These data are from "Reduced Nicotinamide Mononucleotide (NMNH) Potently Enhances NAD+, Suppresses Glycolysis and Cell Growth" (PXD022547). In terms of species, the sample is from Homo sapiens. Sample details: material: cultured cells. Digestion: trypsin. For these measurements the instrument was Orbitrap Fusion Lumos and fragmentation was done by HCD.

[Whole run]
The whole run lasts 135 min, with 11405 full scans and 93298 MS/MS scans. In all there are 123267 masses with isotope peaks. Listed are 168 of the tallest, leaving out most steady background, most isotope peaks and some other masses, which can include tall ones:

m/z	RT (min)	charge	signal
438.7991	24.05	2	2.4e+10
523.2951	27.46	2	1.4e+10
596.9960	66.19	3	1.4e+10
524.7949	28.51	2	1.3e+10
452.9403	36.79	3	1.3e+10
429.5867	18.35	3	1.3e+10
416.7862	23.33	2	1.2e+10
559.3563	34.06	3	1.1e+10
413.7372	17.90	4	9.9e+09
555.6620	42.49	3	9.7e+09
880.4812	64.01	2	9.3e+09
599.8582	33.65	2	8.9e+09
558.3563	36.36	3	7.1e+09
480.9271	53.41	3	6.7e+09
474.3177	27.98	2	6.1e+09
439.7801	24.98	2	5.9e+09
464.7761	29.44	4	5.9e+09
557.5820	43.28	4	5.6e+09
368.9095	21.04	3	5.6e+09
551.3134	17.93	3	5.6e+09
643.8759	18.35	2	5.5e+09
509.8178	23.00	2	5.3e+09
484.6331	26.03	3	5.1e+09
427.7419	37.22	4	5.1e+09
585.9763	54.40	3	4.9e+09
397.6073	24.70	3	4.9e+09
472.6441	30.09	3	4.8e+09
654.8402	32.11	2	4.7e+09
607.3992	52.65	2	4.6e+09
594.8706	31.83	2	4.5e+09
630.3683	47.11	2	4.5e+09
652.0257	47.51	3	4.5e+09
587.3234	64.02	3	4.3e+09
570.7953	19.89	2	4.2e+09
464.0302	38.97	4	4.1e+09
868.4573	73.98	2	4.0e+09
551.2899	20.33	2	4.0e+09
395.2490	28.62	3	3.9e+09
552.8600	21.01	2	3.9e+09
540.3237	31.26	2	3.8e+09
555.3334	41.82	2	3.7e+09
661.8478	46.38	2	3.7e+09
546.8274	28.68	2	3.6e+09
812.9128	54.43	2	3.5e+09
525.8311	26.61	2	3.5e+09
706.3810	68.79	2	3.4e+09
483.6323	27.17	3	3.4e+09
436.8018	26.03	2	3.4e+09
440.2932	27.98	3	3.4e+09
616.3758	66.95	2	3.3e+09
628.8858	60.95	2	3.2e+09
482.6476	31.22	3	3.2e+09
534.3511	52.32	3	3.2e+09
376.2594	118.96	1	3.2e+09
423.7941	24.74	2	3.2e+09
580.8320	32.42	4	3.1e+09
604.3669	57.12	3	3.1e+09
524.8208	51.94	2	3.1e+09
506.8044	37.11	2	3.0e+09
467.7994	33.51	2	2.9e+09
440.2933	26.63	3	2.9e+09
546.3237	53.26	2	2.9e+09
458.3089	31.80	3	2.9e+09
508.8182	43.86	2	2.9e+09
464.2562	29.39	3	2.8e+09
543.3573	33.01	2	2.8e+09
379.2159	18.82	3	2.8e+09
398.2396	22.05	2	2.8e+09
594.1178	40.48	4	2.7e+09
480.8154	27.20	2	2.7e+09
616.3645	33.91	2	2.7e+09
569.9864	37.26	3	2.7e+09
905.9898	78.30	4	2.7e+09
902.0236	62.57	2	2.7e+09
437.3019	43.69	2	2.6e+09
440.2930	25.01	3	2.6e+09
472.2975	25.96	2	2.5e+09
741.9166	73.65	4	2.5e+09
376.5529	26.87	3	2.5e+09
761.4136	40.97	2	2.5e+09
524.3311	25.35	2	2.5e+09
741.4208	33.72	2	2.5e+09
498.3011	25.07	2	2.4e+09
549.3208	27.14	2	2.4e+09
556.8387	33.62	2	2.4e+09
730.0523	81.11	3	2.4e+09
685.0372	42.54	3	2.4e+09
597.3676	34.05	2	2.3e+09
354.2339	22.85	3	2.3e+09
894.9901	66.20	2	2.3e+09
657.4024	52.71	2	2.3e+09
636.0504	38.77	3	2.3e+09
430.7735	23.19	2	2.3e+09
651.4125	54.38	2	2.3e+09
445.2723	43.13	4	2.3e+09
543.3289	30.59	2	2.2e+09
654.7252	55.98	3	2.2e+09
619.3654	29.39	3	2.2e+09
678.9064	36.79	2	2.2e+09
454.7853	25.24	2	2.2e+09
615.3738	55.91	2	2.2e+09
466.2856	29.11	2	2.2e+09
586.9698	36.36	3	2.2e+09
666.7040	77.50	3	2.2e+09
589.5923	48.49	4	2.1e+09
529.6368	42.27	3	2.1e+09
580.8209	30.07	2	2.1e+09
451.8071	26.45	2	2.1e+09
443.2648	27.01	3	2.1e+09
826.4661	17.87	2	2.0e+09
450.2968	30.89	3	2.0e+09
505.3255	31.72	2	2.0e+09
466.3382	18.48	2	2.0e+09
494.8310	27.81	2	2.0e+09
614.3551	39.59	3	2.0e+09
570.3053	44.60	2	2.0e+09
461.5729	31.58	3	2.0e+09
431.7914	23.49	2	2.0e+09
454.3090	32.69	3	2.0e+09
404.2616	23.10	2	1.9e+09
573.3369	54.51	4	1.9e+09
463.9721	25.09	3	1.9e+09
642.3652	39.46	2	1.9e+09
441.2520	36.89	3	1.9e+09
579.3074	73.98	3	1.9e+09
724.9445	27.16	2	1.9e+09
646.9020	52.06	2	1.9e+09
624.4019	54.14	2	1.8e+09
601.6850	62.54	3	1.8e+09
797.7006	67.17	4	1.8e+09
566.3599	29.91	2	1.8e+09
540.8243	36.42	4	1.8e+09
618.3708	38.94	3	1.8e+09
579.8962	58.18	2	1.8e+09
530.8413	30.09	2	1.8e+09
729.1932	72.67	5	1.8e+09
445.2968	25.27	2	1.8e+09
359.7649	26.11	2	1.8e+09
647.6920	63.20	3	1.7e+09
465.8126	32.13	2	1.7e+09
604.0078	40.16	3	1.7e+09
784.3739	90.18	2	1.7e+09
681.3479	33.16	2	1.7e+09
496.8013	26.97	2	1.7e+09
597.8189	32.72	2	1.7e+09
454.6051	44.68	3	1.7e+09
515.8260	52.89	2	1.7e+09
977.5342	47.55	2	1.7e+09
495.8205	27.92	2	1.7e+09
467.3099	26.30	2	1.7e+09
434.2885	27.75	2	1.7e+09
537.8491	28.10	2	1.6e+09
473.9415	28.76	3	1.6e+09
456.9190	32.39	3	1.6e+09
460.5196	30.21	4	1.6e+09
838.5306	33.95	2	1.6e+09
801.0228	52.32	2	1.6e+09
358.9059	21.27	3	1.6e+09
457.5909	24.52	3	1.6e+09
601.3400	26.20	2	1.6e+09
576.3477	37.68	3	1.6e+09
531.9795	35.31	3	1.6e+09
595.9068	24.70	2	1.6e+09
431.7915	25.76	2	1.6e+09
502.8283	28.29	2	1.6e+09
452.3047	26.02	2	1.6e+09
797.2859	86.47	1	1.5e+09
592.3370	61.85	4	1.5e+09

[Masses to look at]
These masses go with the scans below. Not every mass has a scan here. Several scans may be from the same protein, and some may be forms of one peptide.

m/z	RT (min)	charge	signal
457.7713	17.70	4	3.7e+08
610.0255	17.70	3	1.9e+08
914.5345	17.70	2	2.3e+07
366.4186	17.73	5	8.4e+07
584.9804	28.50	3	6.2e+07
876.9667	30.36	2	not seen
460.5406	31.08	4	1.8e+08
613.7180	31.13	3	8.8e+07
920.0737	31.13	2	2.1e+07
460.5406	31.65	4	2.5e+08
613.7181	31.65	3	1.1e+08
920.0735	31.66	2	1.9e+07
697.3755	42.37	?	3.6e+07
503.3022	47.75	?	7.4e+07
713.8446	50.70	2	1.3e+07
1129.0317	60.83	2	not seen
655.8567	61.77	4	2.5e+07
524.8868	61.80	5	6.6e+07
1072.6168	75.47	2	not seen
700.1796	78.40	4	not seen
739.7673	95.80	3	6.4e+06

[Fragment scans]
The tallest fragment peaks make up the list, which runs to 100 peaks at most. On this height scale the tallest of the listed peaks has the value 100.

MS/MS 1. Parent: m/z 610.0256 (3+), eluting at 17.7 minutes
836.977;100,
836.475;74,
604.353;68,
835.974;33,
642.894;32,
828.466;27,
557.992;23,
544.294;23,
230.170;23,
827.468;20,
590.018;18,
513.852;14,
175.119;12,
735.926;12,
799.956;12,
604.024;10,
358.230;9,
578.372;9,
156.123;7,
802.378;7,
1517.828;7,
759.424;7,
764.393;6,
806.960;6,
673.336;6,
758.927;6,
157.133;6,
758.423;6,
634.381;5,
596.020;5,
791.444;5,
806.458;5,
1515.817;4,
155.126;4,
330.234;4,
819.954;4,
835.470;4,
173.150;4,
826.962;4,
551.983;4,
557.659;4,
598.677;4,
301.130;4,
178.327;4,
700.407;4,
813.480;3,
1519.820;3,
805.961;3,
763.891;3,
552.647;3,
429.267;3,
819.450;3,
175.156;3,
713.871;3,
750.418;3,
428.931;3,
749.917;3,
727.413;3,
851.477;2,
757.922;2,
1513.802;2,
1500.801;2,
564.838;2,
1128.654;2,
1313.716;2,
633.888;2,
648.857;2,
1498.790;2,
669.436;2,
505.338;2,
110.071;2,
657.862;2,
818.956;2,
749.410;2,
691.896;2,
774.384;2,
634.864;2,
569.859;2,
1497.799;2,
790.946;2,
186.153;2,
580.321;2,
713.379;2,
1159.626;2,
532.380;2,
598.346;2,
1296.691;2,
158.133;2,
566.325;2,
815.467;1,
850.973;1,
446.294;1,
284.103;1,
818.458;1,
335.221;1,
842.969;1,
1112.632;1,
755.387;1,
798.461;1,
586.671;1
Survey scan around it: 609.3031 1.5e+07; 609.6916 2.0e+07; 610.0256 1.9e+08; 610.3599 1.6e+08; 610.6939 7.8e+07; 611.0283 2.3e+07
Hits:
1. [TMT6plex]-QADEEK[TMT6plex]HK[TMT6plex]R | 99%
Source protein: Exportin-1 (XPO1, O14980)
Assignments: imm(H) = 110.071, y1 = 175.119, tag ion = 230.170, a1 = 330.234, y3 2+ = 335.221, b1 = 358.230, y6 3+ = 428.931, b2 = 429.267, y4-NH3 2+ = 505.338, y4 2+ = 513.852, y2 = 532.380, b3 = 544.294, y5-NH3 2+ = 569.859, y5 2+ = 578.372, b6 2+ = 580.321, prec-H2O 3+ = 604.024, prec-NH3 3+ = 604.353, y6-H2O 2+ = 633.888, y6-NH3 2+ = 634.381, y6 2+ = 642.894, b7 2+ = 648.857, y3 = 669.436, b4 = 673.336, y7-NH3 2+ = 691.896, y7 2+ = 700.407, y8-NH3 2+ = 727.413, y8 2+ = 735.926, a5 = 774.384, b5 = 802.378, b7 = 1296.691

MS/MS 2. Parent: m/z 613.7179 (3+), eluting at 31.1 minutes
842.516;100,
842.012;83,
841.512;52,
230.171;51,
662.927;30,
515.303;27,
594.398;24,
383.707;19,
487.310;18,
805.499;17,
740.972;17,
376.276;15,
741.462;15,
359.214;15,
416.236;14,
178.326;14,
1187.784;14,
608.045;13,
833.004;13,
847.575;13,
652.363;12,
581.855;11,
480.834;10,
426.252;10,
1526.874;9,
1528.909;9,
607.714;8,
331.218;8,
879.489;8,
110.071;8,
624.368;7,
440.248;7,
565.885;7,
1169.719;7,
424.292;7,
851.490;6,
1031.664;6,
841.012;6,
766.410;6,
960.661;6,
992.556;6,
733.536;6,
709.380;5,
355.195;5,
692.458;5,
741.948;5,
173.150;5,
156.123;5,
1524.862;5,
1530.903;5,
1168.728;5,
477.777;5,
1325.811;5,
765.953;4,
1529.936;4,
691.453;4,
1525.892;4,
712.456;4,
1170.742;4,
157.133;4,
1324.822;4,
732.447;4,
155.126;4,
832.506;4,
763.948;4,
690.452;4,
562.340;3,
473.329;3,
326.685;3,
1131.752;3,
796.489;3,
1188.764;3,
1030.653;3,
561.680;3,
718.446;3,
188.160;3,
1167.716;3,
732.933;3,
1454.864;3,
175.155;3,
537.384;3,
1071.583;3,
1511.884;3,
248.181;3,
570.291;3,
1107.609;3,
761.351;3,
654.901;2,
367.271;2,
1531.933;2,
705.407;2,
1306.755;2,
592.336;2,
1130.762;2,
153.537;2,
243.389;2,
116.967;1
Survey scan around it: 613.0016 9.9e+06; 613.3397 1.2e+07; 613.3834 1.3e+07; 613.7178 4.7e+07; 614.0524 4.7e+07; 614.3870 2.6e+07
Hits:
1. [TMT6plex]-EGVHGGLINK[TMT6plex]K[TMT6plex] | 99%
Source protein: Profilin-1 (PFN1, P07737)
Assignments: imm(H) = 110.071, tag ion = 230.171, b4 2+ = 326.685, a1 = 331.218, b5 2+ = 355.195, b1 = 359.214, y2 2+ = 367.271, y1 = 376.276, b6 2+ = 383.707, b2 = 416.236, y3 2+ = 424.292, b7 2+ = 440.248, y4 2+ = 480.834, a3 = 487.310, b3 = 515.303, y6 2+ = 565.885, y7 2+ = 594.398, prec-H2O 3+ = 607.714, prec-NH3 3+ = 608.045, a4 = 624.368, b4 = 652.363, y8 2+ = 662.927, b5 = 709.380, y9 2+ = 712.456, b10 2+ = 732.447, y2 = 733.536, y10 2+ = 740.972, b6 = 766.410, y3 = 847.575, a7 = 851.490, b7 = 879.489, y4 = 960.661, y6 = 1130.762, y7 = 1187.784

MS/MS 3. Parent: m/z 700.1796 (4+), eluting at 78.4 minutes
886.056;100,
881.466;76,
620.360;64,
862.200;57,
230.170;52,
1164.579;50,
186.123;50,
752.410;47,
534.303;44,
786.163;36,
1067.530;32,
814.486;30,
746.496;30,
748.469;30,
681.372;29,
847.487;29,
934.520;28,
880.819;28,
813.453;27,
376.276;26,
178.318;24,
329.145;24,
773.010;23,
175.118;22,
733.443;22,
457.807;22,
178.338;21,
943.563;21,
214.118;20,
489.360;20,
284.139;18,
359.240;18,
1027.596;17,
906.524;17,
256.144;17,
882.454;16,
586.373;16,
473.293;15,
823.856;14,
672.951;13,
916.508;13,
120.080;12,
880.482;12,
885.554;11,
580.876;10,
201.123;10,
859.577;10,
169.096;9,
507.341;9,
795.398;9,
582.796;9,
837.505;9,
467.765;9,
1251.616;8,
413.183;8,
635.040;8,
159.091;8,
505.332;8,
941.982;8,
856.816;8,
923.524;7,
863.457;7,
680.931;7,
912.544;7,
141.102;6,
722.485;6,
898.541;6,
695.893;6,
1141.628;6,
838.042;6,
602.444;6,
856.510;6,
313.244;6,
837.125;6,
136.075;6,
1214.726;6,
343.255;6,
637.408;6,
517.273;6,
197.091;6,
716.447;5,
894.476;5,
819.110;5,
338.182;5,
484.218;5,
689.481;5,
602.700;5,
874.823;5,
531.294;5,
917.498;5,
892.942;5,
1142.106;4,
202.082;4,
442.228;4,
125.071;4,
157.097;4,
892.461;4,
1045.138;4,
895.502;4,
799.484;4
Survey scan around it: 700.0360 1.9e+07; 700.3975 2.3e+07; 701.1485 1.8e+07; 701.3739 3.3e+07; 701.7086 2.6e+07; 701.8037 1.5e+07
Hits:
1. NVDILK[TMT6plex]DPETVK[TMT6plex]QLGSILK[TMT6plex] | 99%
Source protein: Exportin-1 (XPO1, O14980)
Assignments: a2 = 186.123, b2-NH3 = 197.091, b2 = 214.118, tag ion = 230.170, b3 = 329.145, y1 = 376.276, b4 = 442.228, y2 = 489.360, internal-LK[TMT6plex]D = 586.373, y3 = 602.444, y8 2+ = 672.951, y4 = 689.481, y9 2+ = 722.485, y5 = 746.496, y14 3+ = 748.469, y10 2+ = 773.010, y15 3+ = 786.163, y16 3+ = 823.856, y6 = 859.577, y17 3+ = 862.200, y12 2+ = 886.056, y13 2+ = 943.563, b7 = 1027.596

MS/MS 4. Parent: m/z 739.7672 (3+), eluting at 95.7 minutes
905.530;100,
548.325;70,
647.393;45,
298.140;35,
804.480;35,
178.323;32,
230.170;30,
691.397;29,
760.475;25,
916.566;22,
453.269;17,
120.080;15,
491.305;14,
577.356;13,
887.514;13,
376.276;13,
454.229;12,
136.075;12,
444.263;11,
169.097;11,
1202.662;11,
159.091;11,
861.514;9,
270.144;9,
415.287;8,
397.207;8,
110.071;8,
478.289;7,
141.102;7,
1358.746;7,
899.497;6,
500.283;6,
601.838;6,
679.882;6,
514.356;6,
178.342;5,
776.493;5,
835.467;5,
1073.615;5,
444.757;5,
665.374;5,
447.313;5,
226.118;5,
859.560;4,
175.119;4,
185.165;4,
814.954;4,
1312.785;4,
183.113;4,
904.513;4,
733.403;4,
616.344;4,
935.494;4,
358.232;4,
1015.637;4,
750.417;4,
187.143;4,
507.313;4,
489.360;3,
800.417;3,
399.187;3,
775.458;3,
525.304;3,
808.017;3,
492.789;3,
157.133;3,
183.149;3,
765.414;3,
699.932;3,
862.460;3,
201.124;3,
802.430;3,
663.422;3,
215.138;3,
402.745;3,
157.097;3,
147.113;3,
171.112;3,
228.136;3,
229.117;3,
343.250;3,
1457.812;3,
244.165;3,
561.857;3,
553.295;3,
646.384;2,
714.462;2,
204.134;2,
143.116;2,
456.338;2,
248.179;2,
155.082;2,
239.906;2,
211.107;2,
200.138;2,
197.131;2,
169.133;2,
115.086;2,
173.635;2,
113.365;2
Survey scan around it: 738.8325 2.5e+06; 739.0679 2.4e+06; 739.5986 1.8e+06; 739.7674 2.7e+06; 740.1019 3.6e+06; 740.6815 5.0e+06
Hits:
1. [TMT6plex]-TFVNITPAEVGVLVGK[TMT6plex]D | 99%
Source protein: Profilin-1 (PFN1, P07737)
Assignments: imm(F) = 120.080, internal-PA-CO = 141.102, internal-VG = 157.097, internal-PA = 169.097, internal-IT-CO = 187.143, internal-NI-CO = 200.138, internal-EV-CO = 201.124, internal-EV-H2O = 211.107, internal-IT = 215.138, internal-NI = 228.136, internal-EV = 229.117, tag ion = 230.170, internal-TPA = 270.144, internal-PAE = 298.140, internal-PAEV = 397.207, internal-TPAE = 399.187, internal-GK[TMT6plex] = 415.287, internal-PAEVG = 454.229, b2 = 478.289, y2 = 491.305, internal-VGK[TMT6plex] = 514.356, y3 = 548.325, internal-PAEVGV = 553.295, b3 = 577.356, y4 = 647.393, b4 = 691.397, y5 = 760.475, b5 = 804.480, y15-H2O 2+ = 861.514, b6-H2O = 887.514, b6 = 905.530, y7 = 916.566, y8 = 1015.637, b8 = 1073.615, b9 = 1202.662, y11 = 1312.785, b11 = 1358.746, b12 = 1457.812

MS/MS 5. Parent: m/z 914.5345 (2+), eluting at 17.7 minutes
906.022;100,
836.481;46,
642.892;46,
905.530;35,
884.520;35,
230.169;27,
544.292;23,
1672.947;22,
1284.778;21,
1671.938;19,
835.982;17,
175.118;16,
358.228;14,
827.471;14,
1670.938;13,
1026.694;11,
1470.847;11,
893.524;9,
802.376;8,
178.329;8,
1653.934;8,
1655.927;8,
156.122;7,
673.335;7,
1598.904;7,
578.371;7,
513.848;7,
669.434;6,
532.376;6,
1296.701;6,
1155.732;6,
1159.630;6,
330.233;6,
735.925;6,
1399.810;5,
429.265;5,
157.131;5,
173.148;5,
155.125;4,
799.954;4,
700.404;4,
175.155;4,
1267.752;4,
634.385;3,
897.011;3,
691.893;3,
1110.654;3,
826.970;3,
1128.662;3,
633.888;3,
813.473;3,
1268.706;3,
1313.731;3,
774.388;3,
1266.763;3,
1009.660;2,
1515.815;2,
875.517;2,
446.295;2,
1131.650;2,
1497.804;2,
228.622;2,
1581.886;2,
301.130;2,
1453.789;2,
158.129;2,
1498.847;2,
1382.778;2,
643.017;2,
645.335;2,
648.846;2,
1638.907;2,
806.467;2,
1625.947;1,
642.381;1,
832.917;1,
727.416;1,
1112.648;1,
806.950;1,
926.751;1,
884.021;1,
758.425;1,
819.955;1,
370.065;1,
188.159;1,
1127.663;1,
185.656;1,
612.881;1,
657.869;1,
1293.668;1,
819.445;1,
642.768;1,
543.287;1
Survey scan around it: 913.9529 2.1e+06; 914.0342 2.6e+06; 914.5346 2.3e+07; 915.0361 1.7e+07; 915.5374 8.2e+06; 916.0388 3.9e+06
Same neutral mass as scan 1, at another charge and at about the same time. The peaks in common include scan 1's y1, y2, y3, y4 2+, y5 2+, y6 2+, y7 2+ and y8 2+.
Hits:
1. [TMT6plex]-QADEEK[TMT6plex]HK[TMT6plex]R | 99%
Source protein: Exportin-1 (XPO1, O14980)
Assignments: y1 = 175.118, tag ion = 230.169, a1 = 330.233, b1 = 358.228, b2 = 429.265, y4 2+ = 513.848, y2 = 532.376, b3 = 544.292, y5 2+ = 578.371, y6-H2O 2+ = 633.888, y6-NH3 2+ = 634.385, y6 2+ = 642.892, a4 = 645.335, b7 2+ = 648.846, y3 = 669.434, b4 = 673.335, y7-NH3 2+ = 691.893, y7 2+ = 700.404, y8-NH3 2+ = 727.416, y8 2+ = 735.925, b5 = 802.376, b8 2+ = 827.471, prec-H2O 2+ = 905.530, prec-NH3 2+ = 906.022, y4-NH3 = 1009.660, y4 = 1026.694, y5 = 1155.732, b6 = 1159.630, y6-H2O = 1266.763, y6-NH3 = 1267.752, a7 = 1268.706, y6 = 1284.778, b7 = 1296.701, y7-NH3 = 1382.778, y7 = 1399.810, y8 = 1470.847, a8 = 1625.947, b8 = 1653.934

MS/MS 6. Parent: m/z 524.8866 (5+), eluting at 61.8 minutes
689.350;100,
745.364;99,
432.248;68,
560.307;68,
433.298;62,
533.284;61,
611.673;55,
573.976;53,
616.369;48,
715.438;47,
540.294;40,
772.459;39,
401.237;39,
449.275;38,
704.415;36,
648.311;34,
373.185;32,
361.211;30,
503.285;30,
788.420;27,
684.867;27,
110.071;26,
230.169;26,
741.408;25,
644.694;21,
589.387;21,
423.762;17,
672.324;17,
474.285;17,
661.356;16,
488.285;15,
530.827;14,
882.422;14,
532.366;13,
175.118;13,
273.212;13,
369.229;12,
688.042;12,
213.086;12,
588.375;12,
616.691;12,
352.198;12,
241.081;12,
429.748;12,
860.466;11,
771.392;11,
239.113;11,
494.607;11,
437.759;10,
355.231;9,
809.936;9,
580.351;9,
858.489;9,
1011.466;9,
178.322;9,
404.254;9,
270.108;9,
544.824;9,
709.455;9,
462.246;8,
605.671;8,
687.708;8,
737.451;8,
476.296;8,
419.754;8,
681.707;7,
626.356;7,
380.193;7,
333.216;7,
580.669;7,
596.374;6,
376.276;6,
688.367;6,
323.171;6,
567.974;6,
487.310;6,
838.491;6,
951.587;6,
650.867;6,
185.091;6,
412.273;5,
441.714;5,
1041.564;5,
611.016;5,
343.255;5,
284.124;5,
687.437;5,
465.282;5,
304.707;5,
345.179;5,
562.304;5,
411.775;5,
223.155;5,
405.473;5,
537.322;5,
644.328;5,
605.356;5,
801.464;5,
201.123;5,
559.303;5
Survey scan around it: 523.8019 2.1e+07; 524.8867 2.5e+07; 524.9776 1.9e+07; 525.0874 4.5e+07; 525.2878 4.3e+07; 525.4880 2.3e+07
Hits:
1. [TMT6plex]-MAQEVLTHLK[TMT6plex]EHPDAWTR | 99%
Source protein: Exportin-1 (XPO1, O14980)
Assignments: imm(H) = 110.071, y1 = 175.118, internal-PD-CO = 185.091, internal-PD = 213.086, tag ion = 230.169, internal-TH = 239.113, internal-PDA = 284.124, a1 = 333.216, internal-LTH = 352.198, b1 = 361.211, y6 2+ = 373.185, a2 = 404.254, b2 = 432.248, y7 2+ = 441.714, y3 = 462.246, internal-LTHL = 465.282, internal-K[TMT6plex]E = 487.310, y10 3+ = 494.607, y4 = 533.284, b10 3+ = 537.322, y11 3+ = 540.294, b3 = 560.307, y12 3+ = 573.976, y13 3+ = 611.673, y14 3+ = 644.694, y5 = 648.311, a4 = 661.356, b4-NH3 = 672.324, y9 2+ = 684.867, y15 3+ = 687.708, y15 3+ iso1 = 688.042, b4 = 689.350, internal-THLK[TMT6plex] = 709.455, internal-HLK[TMT6plex]E = 737.451, y10 2+ = 741.408, y6 = 745.364, b5-NH3 = 771.392, b5 = 788.420, y11 2+ = 809.936, y12 2+ = 860.466, y7 = 882.422, y8 = 1011.466

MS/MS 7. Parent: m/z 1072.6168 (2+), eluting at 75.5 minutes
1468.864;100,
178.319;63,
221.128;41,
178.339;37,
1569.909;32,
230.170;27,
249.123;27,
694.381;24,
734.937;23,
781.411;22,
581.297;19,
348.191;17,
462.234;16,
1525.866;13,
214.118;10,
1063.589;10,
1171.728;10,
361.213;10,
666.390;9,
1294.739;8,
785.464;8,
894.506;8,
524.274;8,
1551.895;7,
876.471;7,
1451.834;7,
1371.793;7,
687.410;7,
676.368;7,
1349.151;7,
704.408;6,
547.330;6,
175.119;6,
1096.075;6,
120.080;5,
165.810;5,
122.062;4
Hits:
1. TFVNITPAEVGVLVGK[TMT6plex]DR | 90%
Source protein: Profilin-1 (PFN1, P07737)
Assignments: imm(F) = 120.080, y1 = 175.119, internal-VN = 214.118, a2 = 221.128, tag ion = 230.170, b2 = 249.123, b3 = 348.191, b4 = 462.234, b6 = 676.368, y12 2+ = 734.937, y13 2+ = 785.464, y9 = 1171.728, y12-NH3 = 1451.834, y12 = 1468.864, y13-H2O = 1551.895, y13 = 1569.909

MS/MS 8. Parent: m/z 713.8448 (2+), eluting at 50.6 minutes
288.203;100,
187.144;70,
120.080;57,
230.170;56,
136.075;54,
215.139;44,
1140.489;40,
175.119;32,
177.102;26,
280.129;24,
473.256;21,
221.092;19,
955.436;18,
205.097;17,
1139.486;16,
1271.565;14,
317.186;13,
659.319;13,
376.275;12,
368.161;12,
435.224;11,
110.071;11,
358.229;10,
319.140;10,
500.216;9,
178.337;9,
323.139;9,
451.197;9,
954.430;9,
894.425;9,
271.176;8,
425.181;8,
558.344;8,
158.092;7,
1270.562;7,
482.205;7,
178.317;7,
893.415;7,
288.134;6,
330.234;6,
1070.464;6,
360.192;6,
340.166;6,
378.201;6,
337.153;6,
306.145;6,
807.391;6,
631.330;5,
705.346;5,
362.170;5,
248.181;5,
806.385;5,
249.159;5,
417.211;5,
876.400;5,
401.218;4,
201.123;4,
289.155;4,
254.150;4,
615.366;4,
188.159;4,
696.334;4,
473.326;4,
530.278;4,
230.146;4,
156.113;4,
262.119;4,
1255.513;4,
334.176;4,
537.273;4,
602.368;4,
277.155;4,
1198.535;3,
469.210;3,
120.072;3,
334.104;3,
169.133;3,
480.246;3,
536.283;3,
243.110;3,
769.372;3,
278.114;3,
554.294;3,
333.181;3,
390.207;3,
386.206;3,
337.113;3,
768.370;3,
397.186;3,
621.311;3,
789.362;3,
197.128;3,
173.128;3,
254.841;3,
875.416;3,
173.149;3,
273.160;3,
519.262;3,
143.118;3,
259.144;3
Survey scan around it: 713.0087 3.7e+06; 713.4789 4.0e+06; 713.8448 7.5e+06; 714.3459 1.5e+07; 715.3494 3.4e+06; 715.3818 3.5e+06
Hits:
1. [TMT6plex]-QDGEFSMDLR | 99%
Source protein: Profilin-1 (PFN1, P07737)
Assignments: imm(F) = 120.080, y1-NH3 = 158.092, y1 = 175.119, tag ion = 230.170, y2-NH3 = 271.176, y2 = 288.203, a1 = 330.234, internal-SMD = 334.104, b1 = 358.229, y3-NH3 = 386.206, y8-NH3 2+ = 469.210, b2 = 473.256, b3 = 530.278, b4 = 659.319, y6 = 768.370, b5-NH3 = 789.362, b5 = 806.385, b6-H2O = 875.416, b6-NH3 = 876.400, b6 = 893.415, y8 = 954.430, b8 = 1139.486

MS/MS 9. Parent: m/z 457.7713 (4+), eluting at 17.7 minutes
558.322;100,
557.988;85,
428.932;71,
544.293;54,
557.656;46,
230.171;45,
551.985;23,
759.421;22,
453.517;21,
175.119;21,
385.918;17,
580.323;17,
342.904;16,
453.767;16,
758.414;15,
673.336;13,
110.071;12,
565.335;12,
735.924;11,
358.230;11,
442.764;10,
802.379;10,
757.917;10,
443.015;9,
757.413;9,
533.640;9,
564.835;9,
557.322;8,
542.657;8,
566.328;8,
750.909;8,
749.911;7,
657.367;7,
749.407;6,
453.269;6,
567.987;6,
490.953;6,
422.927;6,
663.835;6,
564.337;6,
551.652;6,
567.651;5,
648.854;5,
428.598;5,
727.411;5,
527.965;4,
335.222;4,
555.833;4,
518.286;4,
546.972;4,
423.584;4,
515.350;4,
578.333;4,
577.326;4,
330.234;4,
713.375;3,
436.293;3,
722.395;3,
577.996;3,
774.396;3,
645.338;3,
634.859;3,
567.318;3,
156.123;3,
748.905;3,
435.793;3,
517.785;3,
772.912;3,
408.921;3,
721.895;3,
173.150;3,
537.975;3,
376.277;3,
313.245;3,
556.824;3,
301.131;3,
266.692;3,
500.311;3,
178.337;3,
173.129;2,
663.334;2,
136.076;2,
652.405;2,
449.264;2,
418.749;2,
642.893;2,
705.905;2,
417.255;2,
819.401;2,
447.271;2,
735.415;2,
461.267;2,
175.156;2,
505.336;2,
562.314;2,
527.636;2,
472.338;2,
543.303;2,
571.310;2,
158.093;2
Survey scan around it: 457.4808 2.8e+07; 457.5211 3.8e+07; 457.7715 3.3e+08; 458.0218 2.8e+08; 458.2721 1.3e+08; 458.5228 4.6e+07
The same neutral mass as scan 1, at another charge and at about the same time. The peaks in common include scan 1's b5, b6 2+, b7 2+, y1, y3 2+, y6 2+, y6 3+ and y8 2+.
Hits:
1. [TMT6plex]-QADEEK[TMT6plex]HK[TMT6plex]R | 99%
Source protein: Exportin-1 (XPO1, O14980)
Assignments: imm(H) = 110.071, y1-NH3 = 158.093, y1 = 175.119, tag ion = 230.171, y2 2+ = 266.692, a1 = 330.234, y3 2+ = 335.222, y4 3+ = 342.904, b1 = 358.230, y5 3+ = 385.918, y6 3+ = 428.932, prec-H2O 4+ = 453.269, prec-NH3 4+ = 453.517, prec-NH3 4+ iso1 = 453.767, y8 3+ = 490.953, y4-NH3 2+ = 505.336, y2-NH3 = 515.350, b3 = 544.293, b8 3+ = 551.985, b6 2+ = 580.323, y6 2+ = 642.893, a4 = 645.338, b7 2+ = 648.854, y3-NH3 = 652.405, b4 = 673.336, y8-NH3 2+ = 727.411, y8 2+ = 735.924, b5 = 802.379

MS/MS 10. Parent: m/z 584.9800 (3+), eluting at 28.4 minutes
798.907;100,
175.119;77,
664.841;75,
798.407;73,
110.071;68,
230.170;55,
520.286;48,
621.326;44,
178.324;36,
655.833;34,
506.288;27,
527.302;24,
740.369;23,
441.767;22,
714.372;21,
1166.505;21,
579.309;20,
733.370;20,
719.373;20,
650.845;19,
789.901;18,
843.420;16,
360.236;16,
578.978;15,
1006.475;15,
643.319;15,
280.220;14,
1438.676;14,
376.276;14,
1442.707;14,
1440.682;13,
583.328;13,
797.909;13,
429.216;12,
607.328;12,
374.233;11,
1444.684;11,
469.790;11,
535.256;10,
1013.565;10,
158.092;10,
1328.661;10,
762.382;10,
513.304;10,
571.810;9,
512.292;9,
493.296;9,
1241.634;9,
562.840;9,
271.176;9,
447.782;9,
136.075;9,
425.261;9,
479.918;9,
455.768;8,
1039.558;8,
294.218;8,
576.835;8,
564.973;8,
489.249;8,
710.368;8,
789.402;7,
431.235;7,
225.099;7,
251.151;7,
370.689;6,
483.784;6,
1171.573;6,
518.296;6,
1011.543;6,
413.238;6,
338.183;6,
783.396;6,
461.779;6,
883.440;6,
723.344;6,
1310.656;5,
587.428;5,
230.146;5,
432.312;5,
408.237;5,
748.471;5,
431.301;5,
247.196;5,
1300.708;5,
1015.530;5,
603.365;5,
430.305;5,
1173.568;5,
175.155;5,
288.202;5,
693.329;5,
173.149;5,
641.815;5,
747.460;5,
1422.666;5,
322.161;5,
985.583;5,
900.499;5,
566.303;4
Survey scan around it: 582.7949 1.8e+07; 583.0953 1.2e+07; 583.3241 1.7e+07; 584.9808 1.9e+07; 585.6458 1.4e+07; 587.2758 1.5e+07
Hits:
1. [TMT6plex]-K[TMT6plex]C[Carbamidomethyl]YEMASHLR | 99%
Source protein: Profilin-1 (PFN1, P07737)
Assignments: imm(H) = 110.071, imm(Y) = 136.075, y1-NH3 = 158.092, y1 = 175.119, internal-SH = 225.099, tag ion = 230.170, internal-HL = 251.151, y2-NH3 = 271.176, y2 = 288.202, b1 2+ = 294.218, internal-SHL = 338.183, b2 2+ = 374.233, y3-NH3 = 408.237, y3 = 425.261, b3 2+ = 455.768, y4 = 512.292, b4 2+ = 520.286, y5-NH3 = 566.303, prec-H2O 3+ = 578.978, prec-NH3 3+ = 579.309, y5 = 583.328, b1 = 587.428, b6 2+ = 621.326, b7-H2O 2+ = 655.833, b7 2+ = 664.841, y6 = 714.372, b8 2+ = 733.370, b2 = 747.460, b9 2+ = 789.901, y7 = 843.420, y8 = 1006.475, b4 = 1039.558, y9 = 1166.505, b6 = 1241.634, b7-H2O = 1310.656, b7 = 1328.661

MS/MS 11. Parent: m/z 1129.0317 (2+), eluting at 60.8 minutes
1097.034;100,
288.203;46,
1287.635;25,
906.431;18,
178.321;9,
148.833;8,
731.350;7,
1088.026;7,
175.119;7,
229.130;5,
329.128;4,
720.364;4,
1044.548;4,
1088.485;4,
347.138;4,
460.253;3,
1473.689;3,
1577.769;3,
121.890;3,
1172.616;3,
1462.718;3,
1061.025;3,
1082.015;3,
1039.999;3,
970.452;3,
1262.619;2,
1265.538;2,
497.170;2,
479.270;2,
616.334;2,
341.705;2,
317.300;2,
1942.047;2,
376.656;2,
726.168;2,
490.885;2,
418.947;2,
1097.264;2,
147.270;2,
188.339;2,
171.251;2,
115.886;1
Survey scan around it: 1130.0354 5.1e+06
Hits:
1. C[Carbamidomethyl]SVIRDSLLQDGEFSM[Oxidation]DLR | 99%
Source protein: Profilin-1 (PFN1, P07737)
Assignments: y1 = 175.119, y2 = 288.203, b3-H2O = 329.128, b3 = 347.138, internal-FSM[Oxidation]D = 497.170, y6-CH4SO = 720.364, b6 = 731.350, y8-CH4SO = 906.431, b9 = 1044.548, prec-CH4SO 2+ = 1097.034, b10 = 1172.616, b11 = 1287.635, y13-CH4SO = 1462.718, b13 = 1473.689

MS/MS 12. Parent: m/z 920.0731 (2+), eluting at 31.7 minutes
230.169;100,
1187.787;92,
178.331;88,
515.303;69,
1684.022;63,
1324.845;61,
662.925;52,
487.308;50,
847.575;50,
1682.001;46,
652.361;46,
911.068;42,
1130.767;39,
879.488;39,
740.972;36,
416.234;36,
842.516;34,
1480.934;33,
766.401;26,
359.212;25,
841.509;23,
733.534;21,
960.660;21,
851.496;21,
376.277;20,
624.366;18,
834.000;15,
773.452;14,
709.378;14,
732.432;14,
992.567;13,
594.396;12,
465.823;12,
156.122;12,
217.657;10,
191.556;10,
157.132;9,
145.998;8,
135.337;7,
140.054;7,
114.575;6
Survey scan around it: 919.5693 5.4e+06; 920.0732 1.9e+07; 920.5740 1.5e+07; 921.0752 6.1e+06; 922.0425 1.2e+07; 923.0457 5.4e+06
Same neutral mass as scan 2, at another charge. Shared peaks include scan 2's y2, y3, y4, y6, y7, y7 2+, y8 2+ and y10 2+.
Hits:
1. [TMT6plex]-EGVHGGLINK[TMT6plex]K[TMT6plex] | 99%
Source protein: Profilin-1 (PFN1, P07737)
Assignments: tag ion = 230.169, b1 = 359.212, y1 = 376.277, b2 = 416.234, a3 = 487.308, b3 = 515.303, y7 2+ = 594.396, a4 = 624.366, b4 = 652.361, y8 2+ = 662.925, b5 = 709.378, b10 2+ = 732.432, y2 = 733.534, y10 2+ = 740.972, b6 = 766.401, y3 = 847.575, a7 = 851.496, b7 = 879.488, prec-H2O 2+ = 911.068, y4 = 960.660, b8 = 992.567, y6 = 1130.767, y7 = 1187.787, y8 = 1324.845, y10 = 1480.934

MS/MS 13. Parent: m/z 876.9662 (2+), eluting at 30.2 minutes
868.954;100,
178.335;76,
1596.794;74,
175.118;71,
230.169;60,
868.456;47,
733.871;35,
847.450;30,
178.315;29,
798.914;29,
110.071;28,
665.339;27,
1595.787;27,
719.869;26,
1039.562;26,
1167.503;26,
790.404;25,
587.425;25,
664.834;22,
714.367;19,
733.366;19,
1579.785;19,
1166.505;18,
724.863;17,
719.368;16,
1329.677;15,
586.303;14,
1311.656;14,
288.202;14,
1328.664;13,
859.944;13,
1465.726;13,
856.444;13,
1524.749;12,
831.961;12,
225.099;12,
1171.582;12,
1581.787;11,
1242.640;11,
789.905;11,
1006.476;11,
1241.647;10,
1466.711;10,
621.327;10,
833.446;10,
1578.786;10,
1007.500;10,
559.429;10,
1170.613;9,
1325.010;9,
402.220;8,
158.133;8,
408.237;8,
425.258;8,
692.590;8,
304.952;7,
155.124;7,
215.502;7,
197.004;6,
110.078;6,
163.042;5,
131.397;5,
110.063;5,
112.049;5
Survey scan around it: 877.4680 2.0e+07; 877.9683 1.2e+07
The same neutral mass as scan 10, at another charge, but 2 min later. The peaks in common include scan 10's b8 2+, b9 2+, y1, y2, y3, y6, y8 and y9.
Hits:
1. [TMT6plex]-K[TMT6plex]C[Carbamidomethyl]YEMASHLR | 99%
Source protein: Profilin-1 (PFN1, P07737)
Assignments: imm(H) = 110.071, y1 = 175.118, tag ion = 230.169, y2 = 288.202, y3-NH3 = 408.237, y3 = 425.258, a1 = 559.429, b1 = 587.425, b6 2+ = 621.327, b7 2+ = 664.834, b7 2+ iso1 = 665.339, y6 = 714.367, b8-NH3 2+ = 724.863, b8 2+ = 733.366, b9 2+ = 789.905, prec-NH3 2+ = 868.456, y8 = 1006.476, b4 = 1039.562, y9 = 1166.505, y9 iso1 = 1167.503, b5 = 1170.613, b6 = 1241.647, b6 iso1 = 1242.640, b7-NH3 = 1311.656, b7 = 1328.664, b7 iso1 = 1329.677, b8 = 1465.726, b9 = 1578.786, b9 iso1 = 1579.785

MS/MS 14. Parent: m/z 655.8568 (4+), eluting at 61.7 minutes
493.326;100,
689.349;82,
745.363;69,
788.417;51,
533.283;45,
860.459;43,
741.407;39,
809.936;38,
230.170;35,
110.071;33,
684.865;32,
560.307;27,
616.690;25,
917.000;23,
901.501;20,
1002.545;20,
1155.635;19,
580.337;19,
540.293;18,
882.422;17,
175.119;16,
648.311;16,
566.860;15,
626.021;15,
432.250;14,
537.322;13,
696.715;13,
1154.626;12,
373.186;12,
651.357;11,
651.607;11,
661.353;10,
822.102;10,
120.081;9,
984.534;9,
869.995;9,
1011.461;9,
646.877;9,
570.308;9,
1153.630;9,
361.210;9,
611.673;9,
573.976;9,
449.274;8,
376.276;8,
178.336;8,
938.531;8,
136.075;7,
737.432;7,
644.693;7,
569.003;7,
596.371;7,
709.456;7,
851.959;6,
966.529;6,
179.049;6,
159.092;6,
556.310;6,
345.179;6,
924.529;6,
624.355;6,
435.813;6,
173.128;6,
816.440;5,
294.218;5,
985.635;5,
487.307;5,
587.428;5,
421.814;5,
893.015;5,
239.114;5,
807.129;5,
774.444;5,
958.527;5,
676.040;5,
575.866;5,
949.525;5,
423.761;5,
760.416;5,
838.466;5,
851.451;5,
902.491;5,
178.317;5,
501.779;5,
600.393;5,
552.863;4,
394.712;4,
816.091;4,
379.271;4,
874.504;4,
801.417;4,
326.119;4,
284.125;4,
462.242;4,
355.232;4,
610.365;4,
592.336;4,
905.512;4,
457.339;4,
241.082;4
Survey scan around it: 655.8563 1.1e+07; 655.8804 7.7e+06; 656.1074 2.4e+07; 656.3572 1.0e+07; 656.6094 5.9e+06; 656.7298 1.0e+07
Same neutral mass as scan 6, in a different charge state and at about the same time. The peaks in common include scan 6's y9 2+, y10 2+, y11 2+, y11 3+, y12 2+, y12 3+, y13 3+ and y14 3+.
Hits:
1. [TMT6plex]-MAQEVLTHLK[TMT6plex]EHPDAWTR | 99%
Source protein: Exportin-1 (XPO1, O14980)
Assignments: imm(H) = 110.071, imm(W) = 159.092, y1 = 175.119, tag ion = 230.170, internal-TH = 239.114, internal-PDA = 284.125, b1 = 361.210, y6 2+ = 373.186, b2 = 432.250, y3 = 462.242, internal-K[TMT6plex]E = 487.307, y4 = 533.283, b10 3+ = 537.322, y11 3+ = 540.293, b3 = 560.307, b8 2+ = 570.308, y12 3+ = 573.976, b11 3+ = 580.337, internal-LK[TMT6plex]E = 600.393, y13 3+ = 611.673, b12 3+ = 626.021, y14 3+ = 644.693, y5 = 648.311, prec-H2O 4+ = 651.357, prec-NH3 4+ = 651.607, a4 = 661.353, y9 2+ = 684.865, b4 = 689.349, b14 3+ = 696.715, internal-THLK[TMT6plex] = 709.456, y10 2+ = 741.407, y6 = 745.363, b5 = 788.417, y11-NH3 2+ = 801.417, y11 2+ = 809.936, y12-H2O 2+ = 851.451, y12-H2O 2+ iso1 = 851.959, y12 2+ = 860.459, b11 2+ = 869.995, y7 = 882.422, b6 = 901.501, y13 2+ = 917.000, b12 2+ = 938.531, y14 2+ = 966.529, b7-H2O = 984.534, b7 = 1002.545, y8 = 1011.461

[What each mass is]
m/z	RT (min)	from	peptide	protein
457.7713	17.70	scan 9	[TMT6plex]-QADEEK[TMT6plex]HK[TMT6plex]R	XPO1
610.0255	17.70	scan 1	[TMT6plex]-QADEEK[TMT6plex]HK[TMT6plex]R	XPO1
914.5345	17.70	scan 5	[TMT6plex]-QADEEK[TMT6plex]HK[TMT6plex]R	XPO1
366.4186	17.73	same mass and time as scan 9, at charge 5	[TMT6plex]-QADEEK[TMT6plex]HK[TMT6plex]R	XPO1
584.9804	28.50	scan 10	[TMT6plex]-K[TMT6plex]C[Carbamidomethyl]YEMASHLR	PFN1
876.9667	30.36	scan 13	[TMT6plex]-K[TMT6plex]C[Carbamidomethyl]YEMASHLR	PFN1
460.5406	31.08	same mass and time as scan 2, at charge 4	[TMT6plex]-EGVHGGLINK[TMT6plex]K[TMT6plex]	PFN1
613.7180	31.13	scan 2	[TMT6plex]-EGVHGGLINK[TMT6plex]K[TMT6plex]	PFN1
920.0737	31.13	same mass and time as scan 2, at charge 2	[TMT6plex]-EGVHGGLINK[TMT6plex]K[TMT6plex]	PFN1
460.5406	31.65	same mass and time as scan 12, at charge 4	[TMT6plex]-EGVHGGLINK[TMT6plex]K[TMT6plex]	PFN1
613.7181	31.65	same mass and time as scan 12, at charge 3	[TMT6plex]-EGVHGGLINK[TMT6plex]K[TMT6plex]	PFN1
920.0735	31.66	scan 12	[TMT6plex]-EGVHGGLINK[TMT6plex]K[TMT6plex]	PFN1
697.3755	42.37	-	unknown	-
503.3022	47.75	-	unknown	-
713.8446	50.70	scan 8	[TMT6plex]-QDGEFSMDLR	PFN1
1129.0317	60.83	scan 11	C[Carbamidomethyl]SVIRDSLLQDGEFSM[Oxidation]DLR	PFN1
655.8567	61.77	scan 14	[TMT6plex]-MAQEVLTHLK[TMT6plex]EHPDAWTR	XPO1
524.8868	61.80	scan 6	[TMT6plex]-MAQEVLTHLK[TMT6plex]EHPDAWTR	XPO1
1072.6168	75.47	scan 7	TFVNITPAEVGVLVGK[TMT6plex]DR	PFN1
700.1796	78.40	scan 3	NVDILK[TMT6plex]DPETVK[TMT6plex]QLGSILK[TMT6plex]	XPO1
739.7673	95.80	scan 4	[TMT6plex]-TFVNITPAEVGVLVGK[TMT6plex]D	PFN1

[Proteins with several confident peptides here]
- Scans 1, 3, 5, 6, 9 and 14: 3 peptides of Exportin-1 (XPO1, O14980). These scans cover residues 45-62, 675-693 and 1044-1052 of its 1071 residues.
- Scans 2, 4, 7, 8, 10, 11, 12 and 13: 6 peptides of Profilin-1 (PFN1, P07737). These scans cover residues 39-56, 71-89 and 117-136 of its 140 residues.